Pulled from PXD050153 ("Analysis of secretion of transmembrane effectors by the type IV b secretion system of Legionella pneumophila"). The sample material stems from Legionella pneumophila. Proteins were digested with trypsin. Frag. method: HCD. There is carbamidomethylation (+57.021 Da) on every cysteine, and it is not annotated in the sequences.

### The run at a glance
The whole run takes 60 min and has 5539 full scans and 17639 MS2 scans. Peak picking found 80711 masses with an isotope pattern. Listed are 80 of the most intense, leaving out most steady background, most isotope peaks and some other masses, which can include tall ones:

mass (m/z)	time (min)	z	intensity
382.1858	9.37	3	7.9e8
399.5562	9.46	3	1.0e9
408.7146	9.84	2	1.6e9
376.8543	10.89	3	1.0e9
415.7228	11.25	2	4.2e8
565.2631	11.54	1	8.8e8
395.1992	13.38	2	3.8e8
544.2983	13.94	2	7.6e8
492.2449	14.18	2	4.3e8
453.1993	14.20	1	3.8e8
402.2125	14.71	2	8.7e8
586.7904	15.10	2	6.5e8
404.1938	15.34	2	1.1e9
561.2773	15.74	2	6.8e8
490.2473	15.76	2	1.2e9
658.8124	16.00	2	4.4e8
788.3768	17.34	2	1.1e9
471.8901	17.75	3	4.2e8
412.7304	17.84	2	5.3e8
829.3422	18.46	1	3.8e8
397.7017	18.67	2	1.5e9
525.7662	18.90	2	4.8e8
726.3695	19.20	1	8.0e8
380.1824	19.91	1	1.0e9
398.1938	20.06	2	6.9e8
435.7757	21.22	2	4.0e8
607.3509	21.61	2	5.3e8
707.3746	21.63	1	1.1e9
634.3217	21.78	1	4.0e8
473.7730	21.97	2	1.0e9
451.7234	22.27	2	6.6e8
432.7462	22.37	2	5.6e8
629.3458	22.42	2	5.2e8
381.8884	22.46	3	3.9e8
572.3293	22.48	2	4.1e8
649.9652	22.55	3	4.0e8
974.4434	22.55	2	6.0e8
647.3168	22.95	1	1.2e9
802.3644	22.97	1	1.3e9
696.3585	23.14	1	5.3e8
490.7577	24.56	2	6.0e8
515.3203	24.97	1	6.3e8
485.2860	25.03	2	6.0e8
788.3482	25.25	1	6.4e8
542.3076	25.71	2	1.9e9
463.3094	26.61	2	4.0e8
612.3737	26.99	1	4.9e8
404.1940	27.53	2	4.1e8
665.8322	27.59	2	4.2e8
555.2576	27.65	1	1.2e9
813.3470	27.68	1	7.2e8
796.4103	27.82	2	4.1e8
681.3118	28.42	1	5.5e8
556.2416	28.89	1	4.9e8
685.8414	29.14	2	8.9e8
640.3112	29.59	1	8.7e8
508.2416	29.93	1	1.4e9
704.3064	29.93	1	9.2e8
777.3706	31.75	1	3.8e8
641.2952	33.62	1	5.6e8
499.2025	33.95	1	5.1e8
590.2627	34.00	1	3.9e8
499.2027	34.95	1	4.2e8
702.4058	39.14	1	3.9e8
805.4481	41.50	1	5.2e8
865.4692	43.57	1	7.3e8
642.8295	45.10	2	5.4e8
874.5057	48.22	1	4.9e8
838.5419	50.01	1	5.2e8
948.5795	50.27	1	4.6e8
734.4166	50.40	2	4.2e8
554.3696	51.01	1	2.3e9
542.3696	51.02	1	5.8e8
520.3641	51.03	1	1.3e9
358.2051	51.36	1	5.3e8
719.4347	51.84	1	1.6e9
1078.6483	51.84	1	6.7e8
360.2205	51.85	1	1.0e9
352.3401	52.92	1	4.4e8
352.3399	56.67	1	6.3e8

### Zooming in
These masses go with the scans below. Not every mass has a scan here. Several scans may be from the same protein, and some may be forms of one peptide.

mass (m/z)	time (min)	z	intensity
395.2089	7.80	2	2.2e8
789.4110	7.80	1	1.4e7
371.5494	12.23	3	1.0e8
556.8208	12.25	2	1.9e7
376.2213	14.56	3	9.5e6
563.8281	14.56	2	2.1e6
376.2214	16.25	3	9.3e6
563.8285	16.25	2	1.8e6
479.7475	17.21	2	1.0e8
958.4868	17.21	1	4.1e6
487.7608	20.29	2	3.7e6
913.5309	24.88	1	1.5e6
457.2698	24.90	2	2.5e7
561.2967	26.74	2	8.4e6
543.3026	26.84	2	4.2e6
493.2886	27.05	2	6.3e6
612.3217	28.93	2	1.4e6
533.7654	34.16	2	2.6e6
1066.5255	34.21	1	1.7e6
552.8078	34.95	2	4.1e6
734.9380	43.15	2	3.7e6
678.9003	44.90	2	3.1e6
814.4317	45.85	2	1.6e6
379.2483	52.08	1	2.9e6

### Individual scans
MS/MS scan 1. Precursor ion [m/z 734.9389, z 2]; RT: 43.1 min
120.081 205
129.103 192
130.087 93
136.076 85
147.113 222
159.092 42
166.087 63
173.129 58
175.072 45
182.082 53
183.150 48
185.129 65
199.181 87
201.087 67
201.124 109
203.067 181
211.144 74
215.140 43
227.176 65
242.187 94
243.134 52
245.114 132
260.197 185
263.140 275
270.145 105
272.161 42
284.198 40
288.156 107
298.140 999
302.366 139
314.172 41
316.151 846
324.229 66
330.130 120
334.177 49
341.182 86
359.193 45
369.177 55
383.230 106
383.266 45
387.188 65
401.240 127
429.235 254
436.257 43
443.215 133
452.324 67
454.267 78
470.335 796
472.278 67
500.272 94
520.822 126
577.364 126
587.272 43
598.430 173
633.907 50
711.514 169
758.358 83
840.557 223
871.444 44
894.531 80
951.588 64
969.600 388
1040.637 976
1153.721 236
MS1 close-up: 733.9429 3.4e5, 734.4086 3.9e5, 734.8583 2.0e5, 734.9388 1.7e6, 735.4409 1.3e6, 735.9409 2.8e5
Peak identities:
147.113: y1
260.197: y2
470.335: y4
598.430: y5
711.514: y6
840.557: y7
969.600: y8
1040.637: y9
520.822: y9 2+
1153.721: y10
577.364: y10 2+
633.907: y11 2+
203.067: b2
316.151: b3
429.235: b4
500.272: b5
758.358: b7
871.444: b8
129.103: y1-H2O
130.087: y1-NH3
242.187: y2-H2O
452.324: y4-H2O
951.588: y8-H2O
298.140: b3-H2O
175.072: a2
288.156: a3
401.240: a4
472.278: a5
173.129: internal SL-CO
183.150: internal PI-CO
185.129: internal IA
199.181: internal LI-CO
201.087: internal AE
201.124: internal SL
211.144: internal PI
215.140: internal EL-CO
227.176: internal LI
243.134: internal EL
314.172: internal IAE
324.229: internal PIL
330.130: internal AEE
443.215: internal IAEE
Sequence: DSLIAEELKPILK (confidence 0.65) or DSLIAEELKPLLK (confidence 0.30)
Mass alone cannot separate the I and L versions.
Source protein: Uncharacterized protein (JBJ86_08895, A0A128P7Y6)

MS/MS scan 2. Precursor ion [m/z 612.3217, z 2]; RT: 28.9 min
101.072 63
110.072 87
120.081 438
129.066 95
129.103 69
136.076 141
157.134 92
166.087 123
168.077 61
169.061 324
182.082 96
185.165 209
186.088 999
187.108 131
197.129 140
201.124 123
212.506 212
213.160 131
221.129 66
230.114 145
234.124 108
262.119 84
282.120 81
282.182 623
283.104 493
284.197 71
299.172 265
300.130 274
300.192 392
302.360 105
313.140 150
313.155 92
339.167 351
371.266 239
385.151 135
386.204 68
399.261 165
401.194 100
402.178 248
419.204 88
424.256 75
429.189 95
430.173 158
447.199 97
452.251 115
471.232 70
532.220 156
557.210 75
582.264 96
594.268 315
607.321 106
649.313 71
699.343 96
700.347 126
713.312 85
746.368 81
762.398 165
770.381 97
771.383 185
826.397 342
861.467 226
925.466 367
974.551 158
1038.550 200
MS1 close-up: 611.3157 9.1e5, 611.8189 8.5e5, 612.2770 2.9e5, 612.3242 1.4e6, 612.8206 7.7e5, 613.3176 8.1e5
Peak identities:
182.082: y1
557.210: y4
713.312: y5
826.397: y6
925.466: y7
1038.550: y8
186.088: b2
299.172: b3
649.313: y5-CH4SO
762.398: y6-CH4SO
861.467: y7-CH4SO
974.551: y8-CH4SO
168.077: b2-H2O
169.061: b2-NH3
101.072: imm Q
136.076: imm Y
Sequence: GQIVIRPMM(+15.99)Y (confidence 0.60) or GQIVIRPM(+15.99)MY (confidence 0.40)
Positional isomers that this scan does not fully resolve.
Source protein: Dihydrolipoyllysine-residue succinyltransferase component of 2-oxoglutarate dehydrogenase complex (sucB, Q5ZY40)

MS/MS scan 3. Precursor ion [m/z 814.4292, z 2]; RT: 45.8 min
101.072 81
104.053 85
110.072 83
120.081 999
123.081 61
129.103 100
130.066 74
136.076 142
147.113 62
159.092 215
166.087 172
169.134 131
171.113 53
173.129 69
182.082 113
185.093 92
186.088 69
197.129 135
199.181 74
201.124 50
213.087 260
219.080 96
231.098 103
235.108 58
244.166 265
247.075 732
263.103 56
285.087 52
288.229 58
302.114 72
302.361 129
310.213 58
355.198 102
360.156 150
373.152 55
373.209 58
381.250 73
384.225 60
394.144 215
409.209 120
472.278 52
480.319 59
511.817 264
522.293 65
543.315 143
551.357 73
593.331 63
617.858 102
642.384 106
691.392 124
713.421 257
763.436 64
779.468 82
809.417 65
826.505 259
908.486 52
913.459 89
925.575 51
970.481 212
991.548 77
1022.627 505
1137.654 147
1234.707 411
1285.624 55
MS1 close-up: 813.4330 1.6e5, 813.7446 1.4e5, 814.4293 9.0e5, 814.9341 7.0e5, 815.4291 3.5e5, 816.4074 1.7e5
Peak identities:
147.113: y1
244.166: y2
373.209: y3
472.278: y4
543.315: y5
642.384: y6
713.421: y7
826.505: y8
925.575: y9
1022.627: y10
511.817: y10 2+
1137.654: y11
1234.707: y12
617.858: y12 2+
691.392: y13 2+
247.075: b2
394.144: b3
129.103: y1-H2O
355.198: y3-H2O
219.080: a2
169.134: internal PV-CO
171.113: internal AV
185.093: internal PD-CO
197.129: internal PV
213.087: internal PD
235.108: internal DF-CO
263.103: internal DF
310.213: internal PVI
360.156: internal DFP
381.250: internal PVIA
409.209: internal PDPV
480.319: internal PVIAV
522.293: internal PDPVI
551.357: internal PVIAVA
593.331: internal PDPVIA
104.053: imm M
120.081: imm F
Sequence: MDFPDPVIAVAVEPK (confidence 0.99)
Source protein: Elongation factor G (fusA, Q5ZYP6)

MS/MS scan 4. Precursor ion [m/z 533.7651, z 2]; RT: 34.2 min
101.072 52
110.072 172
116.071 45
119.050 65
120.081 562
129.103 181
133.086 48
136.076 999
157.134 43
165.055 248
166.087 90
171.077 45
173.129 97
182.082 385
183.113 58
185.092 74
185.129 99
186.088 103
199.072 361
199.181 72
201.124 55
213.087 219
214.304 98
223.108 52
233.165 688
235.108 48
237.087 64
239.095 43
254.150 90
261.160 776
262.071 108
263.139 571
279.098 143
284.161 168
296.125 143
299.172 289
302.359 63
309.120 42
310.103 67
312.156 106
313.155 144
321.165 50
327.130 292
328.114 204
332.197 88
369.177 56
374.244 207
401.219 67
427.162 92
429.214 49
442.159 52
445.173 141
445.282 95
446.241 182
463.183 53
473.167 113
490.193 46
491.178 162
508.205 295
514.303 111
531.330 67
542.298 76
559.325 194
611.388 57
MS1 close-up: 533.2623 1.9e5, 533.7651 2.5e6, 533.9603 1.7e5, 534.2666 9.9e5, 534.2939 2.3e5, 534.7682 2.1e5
Peak identities:
182.082: y1
296.125: y2
508.205: y4
261.160: b2
374.244: b3
445.282: b4
559.325: b5
279.098: y2-NH3
490.193: y4-H2O
491.178: y4-NH3
542.298: b5-NH3
233.165: a2
531.330: a5
157.134: internal IA-CO
185.092: internal PD-CO
185.129: internal IA
186.088: internal AN
213.087: internal PD
299.172: internal IAN
327.130: internal NPD
332.197: internal FIA
446.241: internal FIAN
120.081: imm F
136.076: imm Y
Sequence: IFIANPDNY (confidence 0.99)
Source protein: Uncharacterized protein (JBJ86_08895, A0A128P7Y6)

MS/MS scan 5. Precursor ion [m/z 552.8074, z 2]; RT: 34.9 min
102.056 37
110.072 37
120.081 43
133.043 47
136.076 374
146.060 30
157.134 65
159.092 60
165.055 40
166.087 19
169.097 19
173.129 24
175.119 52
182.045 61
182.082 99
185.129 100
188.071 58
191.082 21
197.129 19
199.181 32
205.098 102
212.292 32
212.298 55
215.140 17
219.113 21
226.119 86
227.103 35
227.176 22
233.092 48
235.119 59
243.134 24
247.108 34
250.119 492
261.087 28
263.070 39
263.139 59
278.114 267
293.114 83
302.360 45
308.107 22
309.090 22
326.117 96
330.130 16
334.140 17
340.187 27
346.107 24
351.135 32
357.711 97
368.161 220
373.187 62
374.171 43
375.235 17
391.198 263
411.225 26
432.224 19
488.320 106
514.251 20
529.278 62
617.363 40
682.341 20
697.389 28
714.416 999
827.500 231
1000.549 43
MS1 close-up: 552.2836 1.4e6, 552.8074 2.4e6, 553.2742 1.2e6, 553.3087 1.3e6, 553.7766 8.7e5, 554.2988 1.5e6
Peak identities:
175.119: y1
375.235: y3
488.320: y4
617.363: y5
714.416: y6
357.711: y6 2+
827.500: y7
278.114: b2
391.198: b3
697.389: y6-NH3
261.087: b2-NH3
373.187: b3-H2O
374.171: b3-NH3
250.119: a2
215.140: internal EL-CO
227.103: internal PE
243.134: internal EL
340.187: internal LPE
102.056: imm E
136.076: imm Y
Sequence: NYLPELSLR (confidence 0.99)
Source protein: Peptide MFS transporter (O6C86_09620, A0AAP3HDJ3)

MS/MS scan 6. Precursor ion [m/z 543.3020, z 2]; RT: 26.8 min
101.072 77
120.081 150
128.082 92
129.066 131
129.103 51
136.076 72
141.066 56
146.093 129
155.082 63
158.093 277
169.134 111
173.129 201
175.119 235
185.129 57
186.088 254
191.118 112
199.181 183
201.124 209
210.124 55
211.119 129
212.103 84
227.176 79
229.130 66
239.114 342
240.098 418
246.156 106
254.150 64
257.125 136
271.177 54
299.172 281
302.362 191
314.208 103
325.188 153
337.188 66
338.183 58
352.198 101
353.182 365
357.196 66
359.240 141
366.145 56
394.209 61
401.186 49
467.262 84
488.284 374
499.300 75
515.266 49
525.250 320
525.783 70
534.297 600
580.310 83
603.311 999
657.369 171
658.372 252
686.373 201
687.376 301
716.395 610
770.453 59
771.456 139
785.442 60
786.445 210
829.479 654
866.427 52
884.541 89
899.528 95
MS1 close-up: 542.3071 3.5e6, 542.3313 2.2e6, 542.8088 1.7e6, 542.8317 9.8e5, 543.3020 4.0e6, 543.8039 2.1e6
Peak identities:
175.119: y1
246.156: y2
359.240: y3
488.284: y4
603.311: y5
716.395: y6
829.479: y7
257.125: b2
158.093: y1-NH3
239.114: b2-H2O
240.098: b2-NH3
352.198: b3-H2O
353.182: b3-NH3
580.310: b5-H2O
101.072: a1
229.130: a2
534.297: prec-H2O 2+
185.129: internal IA
199.181: internal LI-CO
227.176: internal LI
Sequence: QQLIDEIAR (confidence 0.99)
Source protein: Peptidoglycan DD-metalloendopeptidase family protein (JBJ86_08445, A0AAN5T0S3)

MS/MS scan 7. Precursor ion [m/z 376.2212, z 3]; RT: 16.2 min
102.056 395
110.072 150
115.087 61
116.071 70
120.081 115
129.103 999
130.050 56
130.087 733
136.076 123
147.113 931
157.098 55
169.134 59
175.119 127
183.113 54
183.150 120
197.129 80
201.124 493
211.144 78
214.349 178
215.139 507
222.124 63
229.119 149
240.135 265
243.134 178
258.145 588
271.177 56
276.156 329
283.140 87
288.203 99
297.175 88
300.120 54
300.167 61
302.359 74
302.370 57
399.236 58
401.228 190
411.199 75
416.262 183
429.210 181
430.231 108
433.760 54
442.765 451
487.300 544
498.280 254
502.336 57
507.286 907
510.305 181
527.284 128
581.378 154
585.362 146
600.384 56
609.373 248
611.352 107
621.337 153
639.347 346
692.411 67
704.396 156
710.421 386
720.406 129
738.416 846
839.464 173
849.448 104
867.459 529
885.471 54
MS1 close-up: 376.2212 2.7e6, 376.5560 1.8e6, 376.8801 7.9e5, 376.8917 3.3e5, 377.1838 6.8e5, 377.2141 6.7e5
Peak identities:
147.113: y1
276.156: y2
585.362: y5
442.765: y7 2+
507.286: y8 2+
243.134: b2
639.347: b5
129.103: y1-H2O
130.087: y1-NH3
258.145: y2-H2O
433.760: y7-H2O 2+
498.280: y8-H2O 2+
621.337: b5-H2O
215.139: a2
611.352: a5
411.199: internal EE(+14.02)R-H2O
429.210: internal EE(+14.02)R
510.305: internal E(+14.02)RPI
102.056: imm E
Sequence: IEE(+14.02)RPIVEK (confidence 0.85)
Source protein: Dihydrolipoyllysine-residue succinyltransferase component of 2-oxoglutarate dehydrogenase complex (sucB, Q5ZY40)

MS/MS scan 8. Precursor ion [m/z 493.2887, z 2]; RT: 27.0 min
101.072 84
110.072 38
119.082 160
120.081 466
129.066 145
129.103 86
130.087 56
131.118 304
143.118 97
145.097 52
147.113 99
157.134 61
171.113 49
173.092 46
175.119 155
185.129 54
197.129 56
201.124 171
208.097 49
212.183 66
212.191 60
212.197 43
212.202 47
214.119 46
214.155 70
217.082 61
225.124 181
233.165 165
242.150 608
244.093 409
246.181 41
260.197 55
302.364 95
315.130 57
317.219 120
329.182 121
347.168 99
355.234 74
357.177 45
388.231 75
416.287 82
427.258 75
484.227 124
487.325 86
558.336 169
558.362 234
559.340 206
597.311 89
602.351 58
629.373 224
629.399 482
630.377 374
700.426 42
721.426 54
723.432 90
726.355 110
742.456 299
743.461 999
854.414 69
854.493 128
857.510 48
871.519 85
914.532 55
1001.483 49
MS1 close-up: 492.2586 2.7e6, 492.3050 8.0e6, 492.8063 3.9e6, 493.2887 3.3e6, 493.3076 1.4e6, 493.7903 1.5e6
Peak identities:
147.113: y1
260.197: y2
317.219: y3
416.287: y4
487.325: y5
558.362: y6
629.399: y7
857.510: y9
914.532: y10
129.066: b2
244.093: b3
357.177: b4
129.103: y1-H2O
130.087: y1-NH3
101.072: a2
329.182: a4
214.119: internal AAA
Sequence: AGDIAAAVGLK (confidence 0.99)
Source protein: Elongation factor G (fusA, Q5ZYP6)
Apparently also in the isolation window: IQLAGIVNR, 2+, precursor 492.30. Ions: y1 175.119, b2 242.150, b3 355.234, y3 388.231, y5 558.336, y6 629.373, y7 742.456

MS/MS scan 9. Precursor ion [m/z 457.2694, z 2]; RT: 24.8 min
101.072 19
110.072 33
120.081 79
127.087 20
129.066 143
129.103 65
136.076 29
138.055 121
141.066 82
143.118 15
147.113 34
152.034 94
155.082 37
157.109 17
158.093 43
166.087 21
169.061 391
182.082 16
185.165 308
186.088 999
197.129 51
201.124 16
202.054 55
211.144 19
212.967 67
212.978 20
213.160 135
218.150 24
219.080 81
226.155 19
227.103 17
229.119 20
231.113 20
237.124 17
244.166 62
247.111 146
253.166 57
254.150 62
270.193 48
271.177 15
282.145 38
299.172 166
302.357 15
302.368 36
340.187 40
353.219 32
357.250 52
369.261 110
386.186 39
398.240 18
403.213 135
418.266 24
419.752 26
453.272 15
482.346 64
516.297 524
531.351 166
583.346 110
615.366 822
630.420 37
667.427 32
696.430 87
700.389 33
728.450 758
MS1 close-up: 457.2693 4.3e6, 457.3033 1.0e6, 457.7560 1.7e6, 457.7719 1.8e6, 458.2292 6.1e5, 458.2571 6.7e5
Peak identities:
247.111: y2
403.213: y3
516.297: y4
615.366: y5
728.450: y6
186.088: b2
299.172: b3
398.240: b4
667.427: b6
386.186: y3-NH3
169.061: b2-NH3
282.145: b3-NH3
158.093: a2
271.177: a3
185.165: internal IV-CO
213.160: internal IV
270.193: internal IR
369.261: internal VIR
482.346: internal IVIR
101.072: imm Q
Sequence: GQIVIRPM (confidence 0.99)
Source protein: Dihydrolipoyllysine-residue succinyltransferase component of 2-oxoglutarate dehydrogenase complex (sucB, Q5ZY40)

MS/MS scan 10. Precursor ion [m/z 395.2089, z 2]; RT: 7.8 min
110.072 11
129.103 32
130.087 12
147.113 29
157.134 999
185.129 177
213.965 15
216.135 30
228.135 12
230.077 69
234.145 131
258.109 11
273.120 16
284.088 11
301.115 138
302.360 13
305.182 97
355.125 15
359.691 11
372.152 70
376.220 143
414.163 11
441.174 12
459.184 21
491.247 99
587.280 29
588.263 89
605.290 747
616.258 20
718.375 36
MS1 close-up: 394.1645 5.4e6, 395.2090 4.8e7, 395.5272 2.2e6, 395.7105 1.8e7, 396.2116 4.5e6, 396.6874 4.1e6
Peak identities:
147.113: y1
234.145: y2
305.182: y3
376.220: y4
491.247: y5
605.290: y6
718.375: y7
359.691: y7 2+
185.129: b2
129.103: y1-H2O
130.087: y1-NH3
216.135: y2-H2O
587.280: y6-H2O
588.263: y6-NH3
157.134: a2
228.135: internal IN
230.077: internal ND
258.109: internal DAA
301.115: internal NDA
372.152: internal NDAA
Sequence: AINDAASK (confidence 0.99)
Source protein: Dihydrolipoyllysine-residue succinyltransferase component of 2-oxoglutarate dehydrogenase complex (sucB, Q5ZY40)

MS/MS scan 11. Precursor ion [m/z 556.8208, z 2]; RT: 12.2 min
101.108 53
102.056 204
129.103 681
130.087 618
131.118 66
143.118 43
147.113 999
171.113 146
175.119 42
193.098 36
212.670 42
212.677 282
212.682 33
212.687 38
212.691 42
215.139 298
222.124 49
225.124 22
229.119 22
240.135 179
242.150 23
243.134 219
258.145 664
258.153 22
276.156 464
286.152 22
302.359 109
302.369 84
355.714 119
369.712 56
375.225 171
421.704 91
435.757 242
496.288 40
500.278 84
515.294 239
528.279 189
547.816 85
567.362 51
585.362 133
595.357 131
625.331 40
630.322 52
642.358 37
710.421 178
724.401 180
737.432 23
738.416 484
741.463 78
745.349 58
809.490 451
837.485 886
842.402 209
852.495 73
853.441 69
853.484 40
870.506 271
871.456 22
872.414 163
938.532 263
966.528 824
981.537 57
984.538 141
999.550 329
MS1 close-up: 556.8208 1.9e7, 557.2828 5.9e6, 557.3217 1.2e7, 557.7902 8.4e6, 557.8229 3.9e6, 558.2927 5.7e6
Relative to scan 7, this peptide measures about 14.01 Da lighter. Shared peaks include scan 7's b2, y1, y2 and y5. Moved by the same mass, divided by the ion's charge: scan 7's b5 to 625.331, y7 2+ to 435.757, y8 2+ to 500.278.
Peak identities:
147.113: y1
276.156: y2
375.225: y3
585.362: y5
741.463: y6
870.506: y7
435.757: y7 2+
999.550: y8
500.278: y8 2+
243.134: b2
528.279: b4
625.331: b5
738.416: b6
369.712: b6 2+
837.485: b7
966.528: b8
129.103: y1-H2O
130.087: y1-NH3
258.145: y2-H2O
852.495: y7-H2O
853.484: y7-NH3
981.537: y8-H2O
225.124: b2-H2O
215.139: a2
710.421: a6
809.490: a7
938.532: a8
547.816: prec-H2O 2+
229.119: internal VE
286.152: internal ER
496.288: internal ERPI
101.108: imm K
102.056: imm E
Sequence: IEERPIVEK (confidence 0.99)
Source protein: Dihydrolipoyllysine-residue succinyltransferase component of 2-oxoglutarate dehydrogenase complex (sucB, Q5ZY40)

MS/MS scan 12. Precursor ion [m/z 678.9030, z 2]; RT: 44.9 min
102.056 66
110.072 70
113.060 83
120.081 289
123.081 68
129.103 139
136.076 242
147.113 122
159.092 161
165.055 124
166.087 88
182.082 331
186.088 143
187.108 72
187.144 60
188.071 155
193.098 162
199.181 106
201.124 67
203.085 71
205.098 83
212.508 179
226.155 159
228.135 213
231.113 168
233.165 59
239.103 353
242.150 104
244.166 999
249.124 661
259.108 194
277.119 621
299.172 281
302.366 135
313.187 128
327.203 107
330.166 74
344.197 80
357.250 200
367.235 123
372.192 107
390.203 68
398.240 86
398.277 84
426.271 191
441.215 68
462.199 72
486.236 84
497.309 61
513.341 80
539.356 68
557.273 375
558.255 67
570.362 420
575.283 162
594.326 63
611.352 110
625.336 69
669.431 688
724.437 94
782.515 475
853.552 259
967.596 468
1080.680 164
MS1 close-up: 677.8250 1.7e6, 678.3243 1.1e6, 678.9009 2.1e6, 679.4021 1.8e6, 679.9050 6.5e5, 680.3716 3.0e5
Peak identities:
147.113: y1
244.166: y2
357.250: y3
513.341: y5
570.362: y6
669.431: y7
782.515: y8
853.552: y9
967.596: y10
1080.680: y11
277.119: b2
390.203: b3
575.283: b5
129.103: y1-H2O
226.155: y2-H2O
259.108: b2-H2O
372.192: b3-H2O
486.236: b4-H2O
557.273: b5-H2O
558.255: b5-NH3
102.056: a1
249.124: a2
186.088: internal NA
228.135: internal IN
299.172: internal INA
313.187: internal VGGV
327.203: internal IVGG
367.235: internal GVIP
398.240: internal NAIV
120.081: imm F
Sequence: EFINAIVGGVIPK (confidence 0.99)
Source protein: Elongation factor G (fusA, Q5ZYP6)

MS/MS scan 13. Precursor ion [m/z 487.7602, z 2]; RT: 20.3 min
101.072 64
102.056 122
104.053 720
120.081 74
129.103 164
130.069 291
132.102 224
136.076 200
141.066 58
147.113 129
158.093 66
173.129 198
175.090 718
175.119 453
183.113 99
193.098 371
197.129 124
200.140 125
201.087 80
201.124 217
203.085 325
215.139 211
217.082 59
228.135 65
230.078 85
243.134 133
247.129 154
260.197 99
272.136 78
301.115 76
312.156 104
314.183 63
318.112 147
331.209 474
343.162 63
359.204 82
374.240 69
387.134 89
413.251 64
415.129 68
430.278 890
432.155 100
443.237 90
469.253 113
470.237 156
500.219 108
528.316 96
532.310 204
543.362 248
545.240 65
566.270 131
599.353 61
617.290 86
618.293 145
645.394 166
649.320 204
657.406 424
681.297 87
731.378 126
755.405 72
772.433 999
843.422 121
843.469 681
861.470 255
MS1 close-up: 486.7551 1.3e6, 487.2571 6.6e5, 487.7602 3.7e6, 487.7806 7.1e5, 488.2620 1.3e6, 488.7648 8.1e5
Peak identities:
175.119: y1
331.209: y3
430.278: y4
543.362: y5
657.406: y6
772.433: y7
843.469: y8
203.085: b2
318.112: b3
432.155: b4
545.240: b5
158.093: y1-NH3
314.183: y3-NH3
413.251: y4-NH3
755.405: y7-NH3
415.129: b4-NH3
175.090: a2
200.140: internal NI-CO
228.135: internal NI
230.078: internal DN
301.115: internal ADN
343.162: internal DNI
104.053: imm M
Sequence: MADNIVGVR (confidence 0.99)
Source protein: Peptide MFS transporter (O6C86_09620, A0AAP3HDJ3)

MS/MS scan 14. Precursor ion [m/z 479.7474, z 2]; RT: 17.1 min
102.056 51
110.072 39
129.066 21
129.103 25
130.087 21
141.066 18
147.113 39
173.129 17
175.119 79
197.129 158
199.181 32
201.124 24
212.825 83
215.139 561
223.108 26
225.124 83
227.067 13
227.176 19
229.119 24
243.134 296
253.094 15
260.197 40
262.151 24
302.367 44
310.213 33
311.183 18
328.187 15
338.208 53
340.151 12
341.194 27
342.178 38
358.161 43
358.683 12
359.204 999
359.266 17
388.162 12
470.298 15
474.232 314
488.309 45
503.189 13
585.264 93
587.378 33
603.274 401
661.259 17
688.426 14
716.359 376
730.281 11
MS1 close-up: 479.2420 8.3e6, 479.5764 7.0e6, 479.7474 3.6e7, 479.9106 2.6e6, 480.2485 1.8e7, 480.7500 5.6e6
Peak identities:
175.119: y1
262.151: y2
359.204: y3
474.232: y4
603.274: y5
716.359: y6
358.683: y6 2+
243.134: b2
341.194: y3-H2O
342.178: y3-NH3
585.264: y5-H2O
225.124: b2-H2O
338.208: b3-H2O
102.056: a1
215.139: a2
199.181: internal LL-CO
227.176: internal LL
340.151: internal LED-H2O
358.161: internal LED
Sequence: ELLEDPSR (confidence 0.99)
Source protein: Dihydrolipoyllysine-residue succinyltransferase component of 2-oxoglutarate dehydrogenase complex (sucB, Q5ZY40)

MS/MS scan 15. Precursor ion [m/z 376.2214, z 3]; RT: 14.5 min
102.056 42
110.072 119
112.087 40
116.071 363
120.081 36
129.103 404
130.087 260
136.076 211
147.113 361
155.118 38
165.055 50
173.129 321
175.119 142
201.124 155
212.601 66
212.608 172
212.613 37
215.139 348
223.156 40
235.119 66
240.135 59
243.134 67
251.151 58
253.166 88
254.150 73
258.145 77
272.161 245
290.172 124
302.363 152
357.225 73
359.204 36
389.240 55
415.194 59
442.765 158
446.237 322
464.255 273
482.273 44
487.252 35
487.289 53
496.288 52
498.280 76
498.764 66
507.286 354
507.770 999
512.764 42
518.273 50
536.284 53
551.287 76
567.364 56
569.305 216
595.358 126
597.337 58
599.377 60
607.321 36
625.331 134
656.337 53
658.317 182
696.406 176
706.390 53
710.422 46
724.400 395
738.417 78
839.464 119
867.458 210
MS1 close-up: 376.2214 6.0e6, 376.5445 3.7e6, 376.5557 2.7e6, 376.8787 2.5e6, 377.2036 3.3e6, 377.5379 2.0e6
Same precursor as scan 7, but 2 min earlier. A modification may sit on another residue here, which would move the fragments between the two sites. Shared peaks include scan 7's b2, y1, y7 2+ and y8 2+.
Peak identities:
147.113: y1
290.172: y2
389.240: y3
599.377: y5
442.765: y7 2+
507.286: y8 2+
243.134: b2
625.331: b5
738.417: b6
129.103: y1-H2O
130.087: y1-NH3
272.161: y2-H2O
498.280: y8-H2O 2+
607.321: b5-H2O
215.139: a2
597.337: a5
710.422: a6
415.194: internal EER
496.288: internal ERPI
102.056: imm E
112.087: imm R-NH3
Sequence: IEERPIVE(+14.02)K (confidence 0.90)
Source protein: Dihydrolipoyllysine-residue succinyltransferase component of 2-oxoglutarate dehydrogenase complex (sucB, Q5ZY40)

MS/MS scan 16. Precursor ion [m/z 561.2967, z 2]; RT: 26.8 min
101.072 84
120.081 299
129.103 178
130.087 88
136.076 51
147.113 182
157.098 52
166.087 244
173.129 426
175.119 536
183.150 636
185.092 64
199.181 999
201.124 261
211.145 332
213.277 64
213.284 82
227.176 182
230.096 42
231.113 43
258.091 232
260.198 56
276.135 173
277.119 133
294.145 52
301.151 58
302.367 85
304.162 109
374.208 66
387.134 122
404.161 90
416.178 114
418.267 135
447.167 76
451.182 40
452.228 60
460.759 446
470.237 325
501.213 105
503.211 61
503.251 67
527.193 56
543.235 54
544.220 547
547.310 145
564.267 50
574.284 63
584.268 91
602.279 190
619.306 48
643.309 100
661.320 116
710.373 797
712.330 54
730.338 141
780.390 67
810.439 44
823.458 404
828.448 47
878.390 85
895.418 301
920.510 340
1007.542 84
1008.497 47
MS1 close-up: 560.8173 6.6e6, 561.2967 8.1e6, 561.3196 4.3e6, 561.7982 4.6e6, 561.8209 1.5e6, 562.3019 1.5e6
Peak identities:
166.087: y1
294.145: y2
780.390: y7
895.418: y8
1008.497: y9
227.176: b2
828.448: b8
276.135: y2-H2O
277.119: y2-NH3
878.390: y8-NH3
810.439: b8-H2O
199.181: a2
301.151: internal DGK
416.178: internal DGKD
101.072: imm Q
120.081: imm F
Sequence: LIDGKDSVQF (confidence 0.85)
Source protein: Dihydrolipoyllysine-residue succinyltransferase component of 2-oxoglutarate dehydrogenase complex (sucB, Q5ZY40)

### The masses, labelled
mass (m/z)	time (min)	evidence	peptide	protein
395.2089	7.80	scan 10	AINDAASK	sucB
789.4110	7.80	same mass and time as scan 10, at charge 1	AINDAASK	sucB
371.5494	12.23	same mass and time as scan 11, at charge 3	IEERPIVEK	sucB
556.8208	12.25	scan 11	IEERPIVEK	sucB
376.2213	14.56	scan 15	IEERPIVE(+14.02)K	sucB
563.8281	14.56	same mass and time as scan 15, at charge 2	IEERPIVE(+14.02)K	sucB
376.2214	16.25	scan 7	IEE(+14.02)RPIVEK	sucB
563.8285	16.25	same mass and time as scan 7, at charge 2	IEE(+14.02)RPIVEK	sucB
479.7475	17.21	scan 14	ELLEDPSR	sucB
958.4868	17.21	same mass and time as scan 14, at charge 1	ELLEDPSR	sucB
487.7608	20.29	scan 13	MADNIVGVR	Peptide MFS transporter (A0AAP3HDJ3)
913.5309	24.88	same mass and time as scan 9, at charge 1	GQIVIRPM	sucB
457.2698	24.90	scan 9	GQIVIRPM	sucB
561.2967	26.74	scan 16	LIDGKDSVQF	sucB
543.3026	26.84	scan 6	QQLIDEIAR	Peptidoglycan DD-metalloendopeptidase family protein (A0AAN5T0S3)
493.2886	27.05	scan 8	AGDIAAAVGLK	fusA
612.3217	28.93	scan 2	GQIVIRPMM(+15.99)Y (site uncertain)	sucB
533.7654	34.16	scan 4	IFIANPDNY	Uncharacterized protein (A0A128P7Y6)
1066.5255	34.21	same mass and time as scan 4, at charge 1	IFIANPDNY	Uncharacterized protein (A0A128P7Y6)
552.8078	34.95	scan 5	NYLPELSLR	Peptide MFS transporter (A0AAP3HDJ3)
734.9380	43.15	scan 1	DSLIAEELKPILK (I or L uncertain)	Uncharacterized protein (A0A128P7Y6)
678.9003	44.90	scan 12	EFINAIVGGVIPK	fusA
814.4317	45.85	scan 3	MDFPDPVIAVAVEPK	fusA
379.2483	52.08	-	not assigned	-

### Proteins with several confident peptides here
- Scans 1 and 4: 2 peptides of Uncharacterized protein (JBJ86_08895, A0A128P7Y6). These scans cover residues 105-117 and 143-151 of its 181 residues.
- Scans 2, 7, 9, 10, 11, 14, 15 and 16: 6 peptides of Dihydrolipoyllysine-residue succinyltransferase component of 2-oxoglutarate dehydrogenase complex (sucB, Q5ZY40). These scans cover residues 302-309, 355-373, 382-391 and 397-404 of its 409 residues.
- Scans 3, 8 and 12: 3 peptides of Elongation factor G (fusA, Q5ZYP6). These scans cover residues 375-385, 405-419 and 527-539 of its 694 residues.
- Scans 5 and 13: 2 peptides of Peptide MFS transporter (O6C86_09620, A0AAP3HDJ3). These scans cover residues 10-18 and 84-92 of its 502 residues.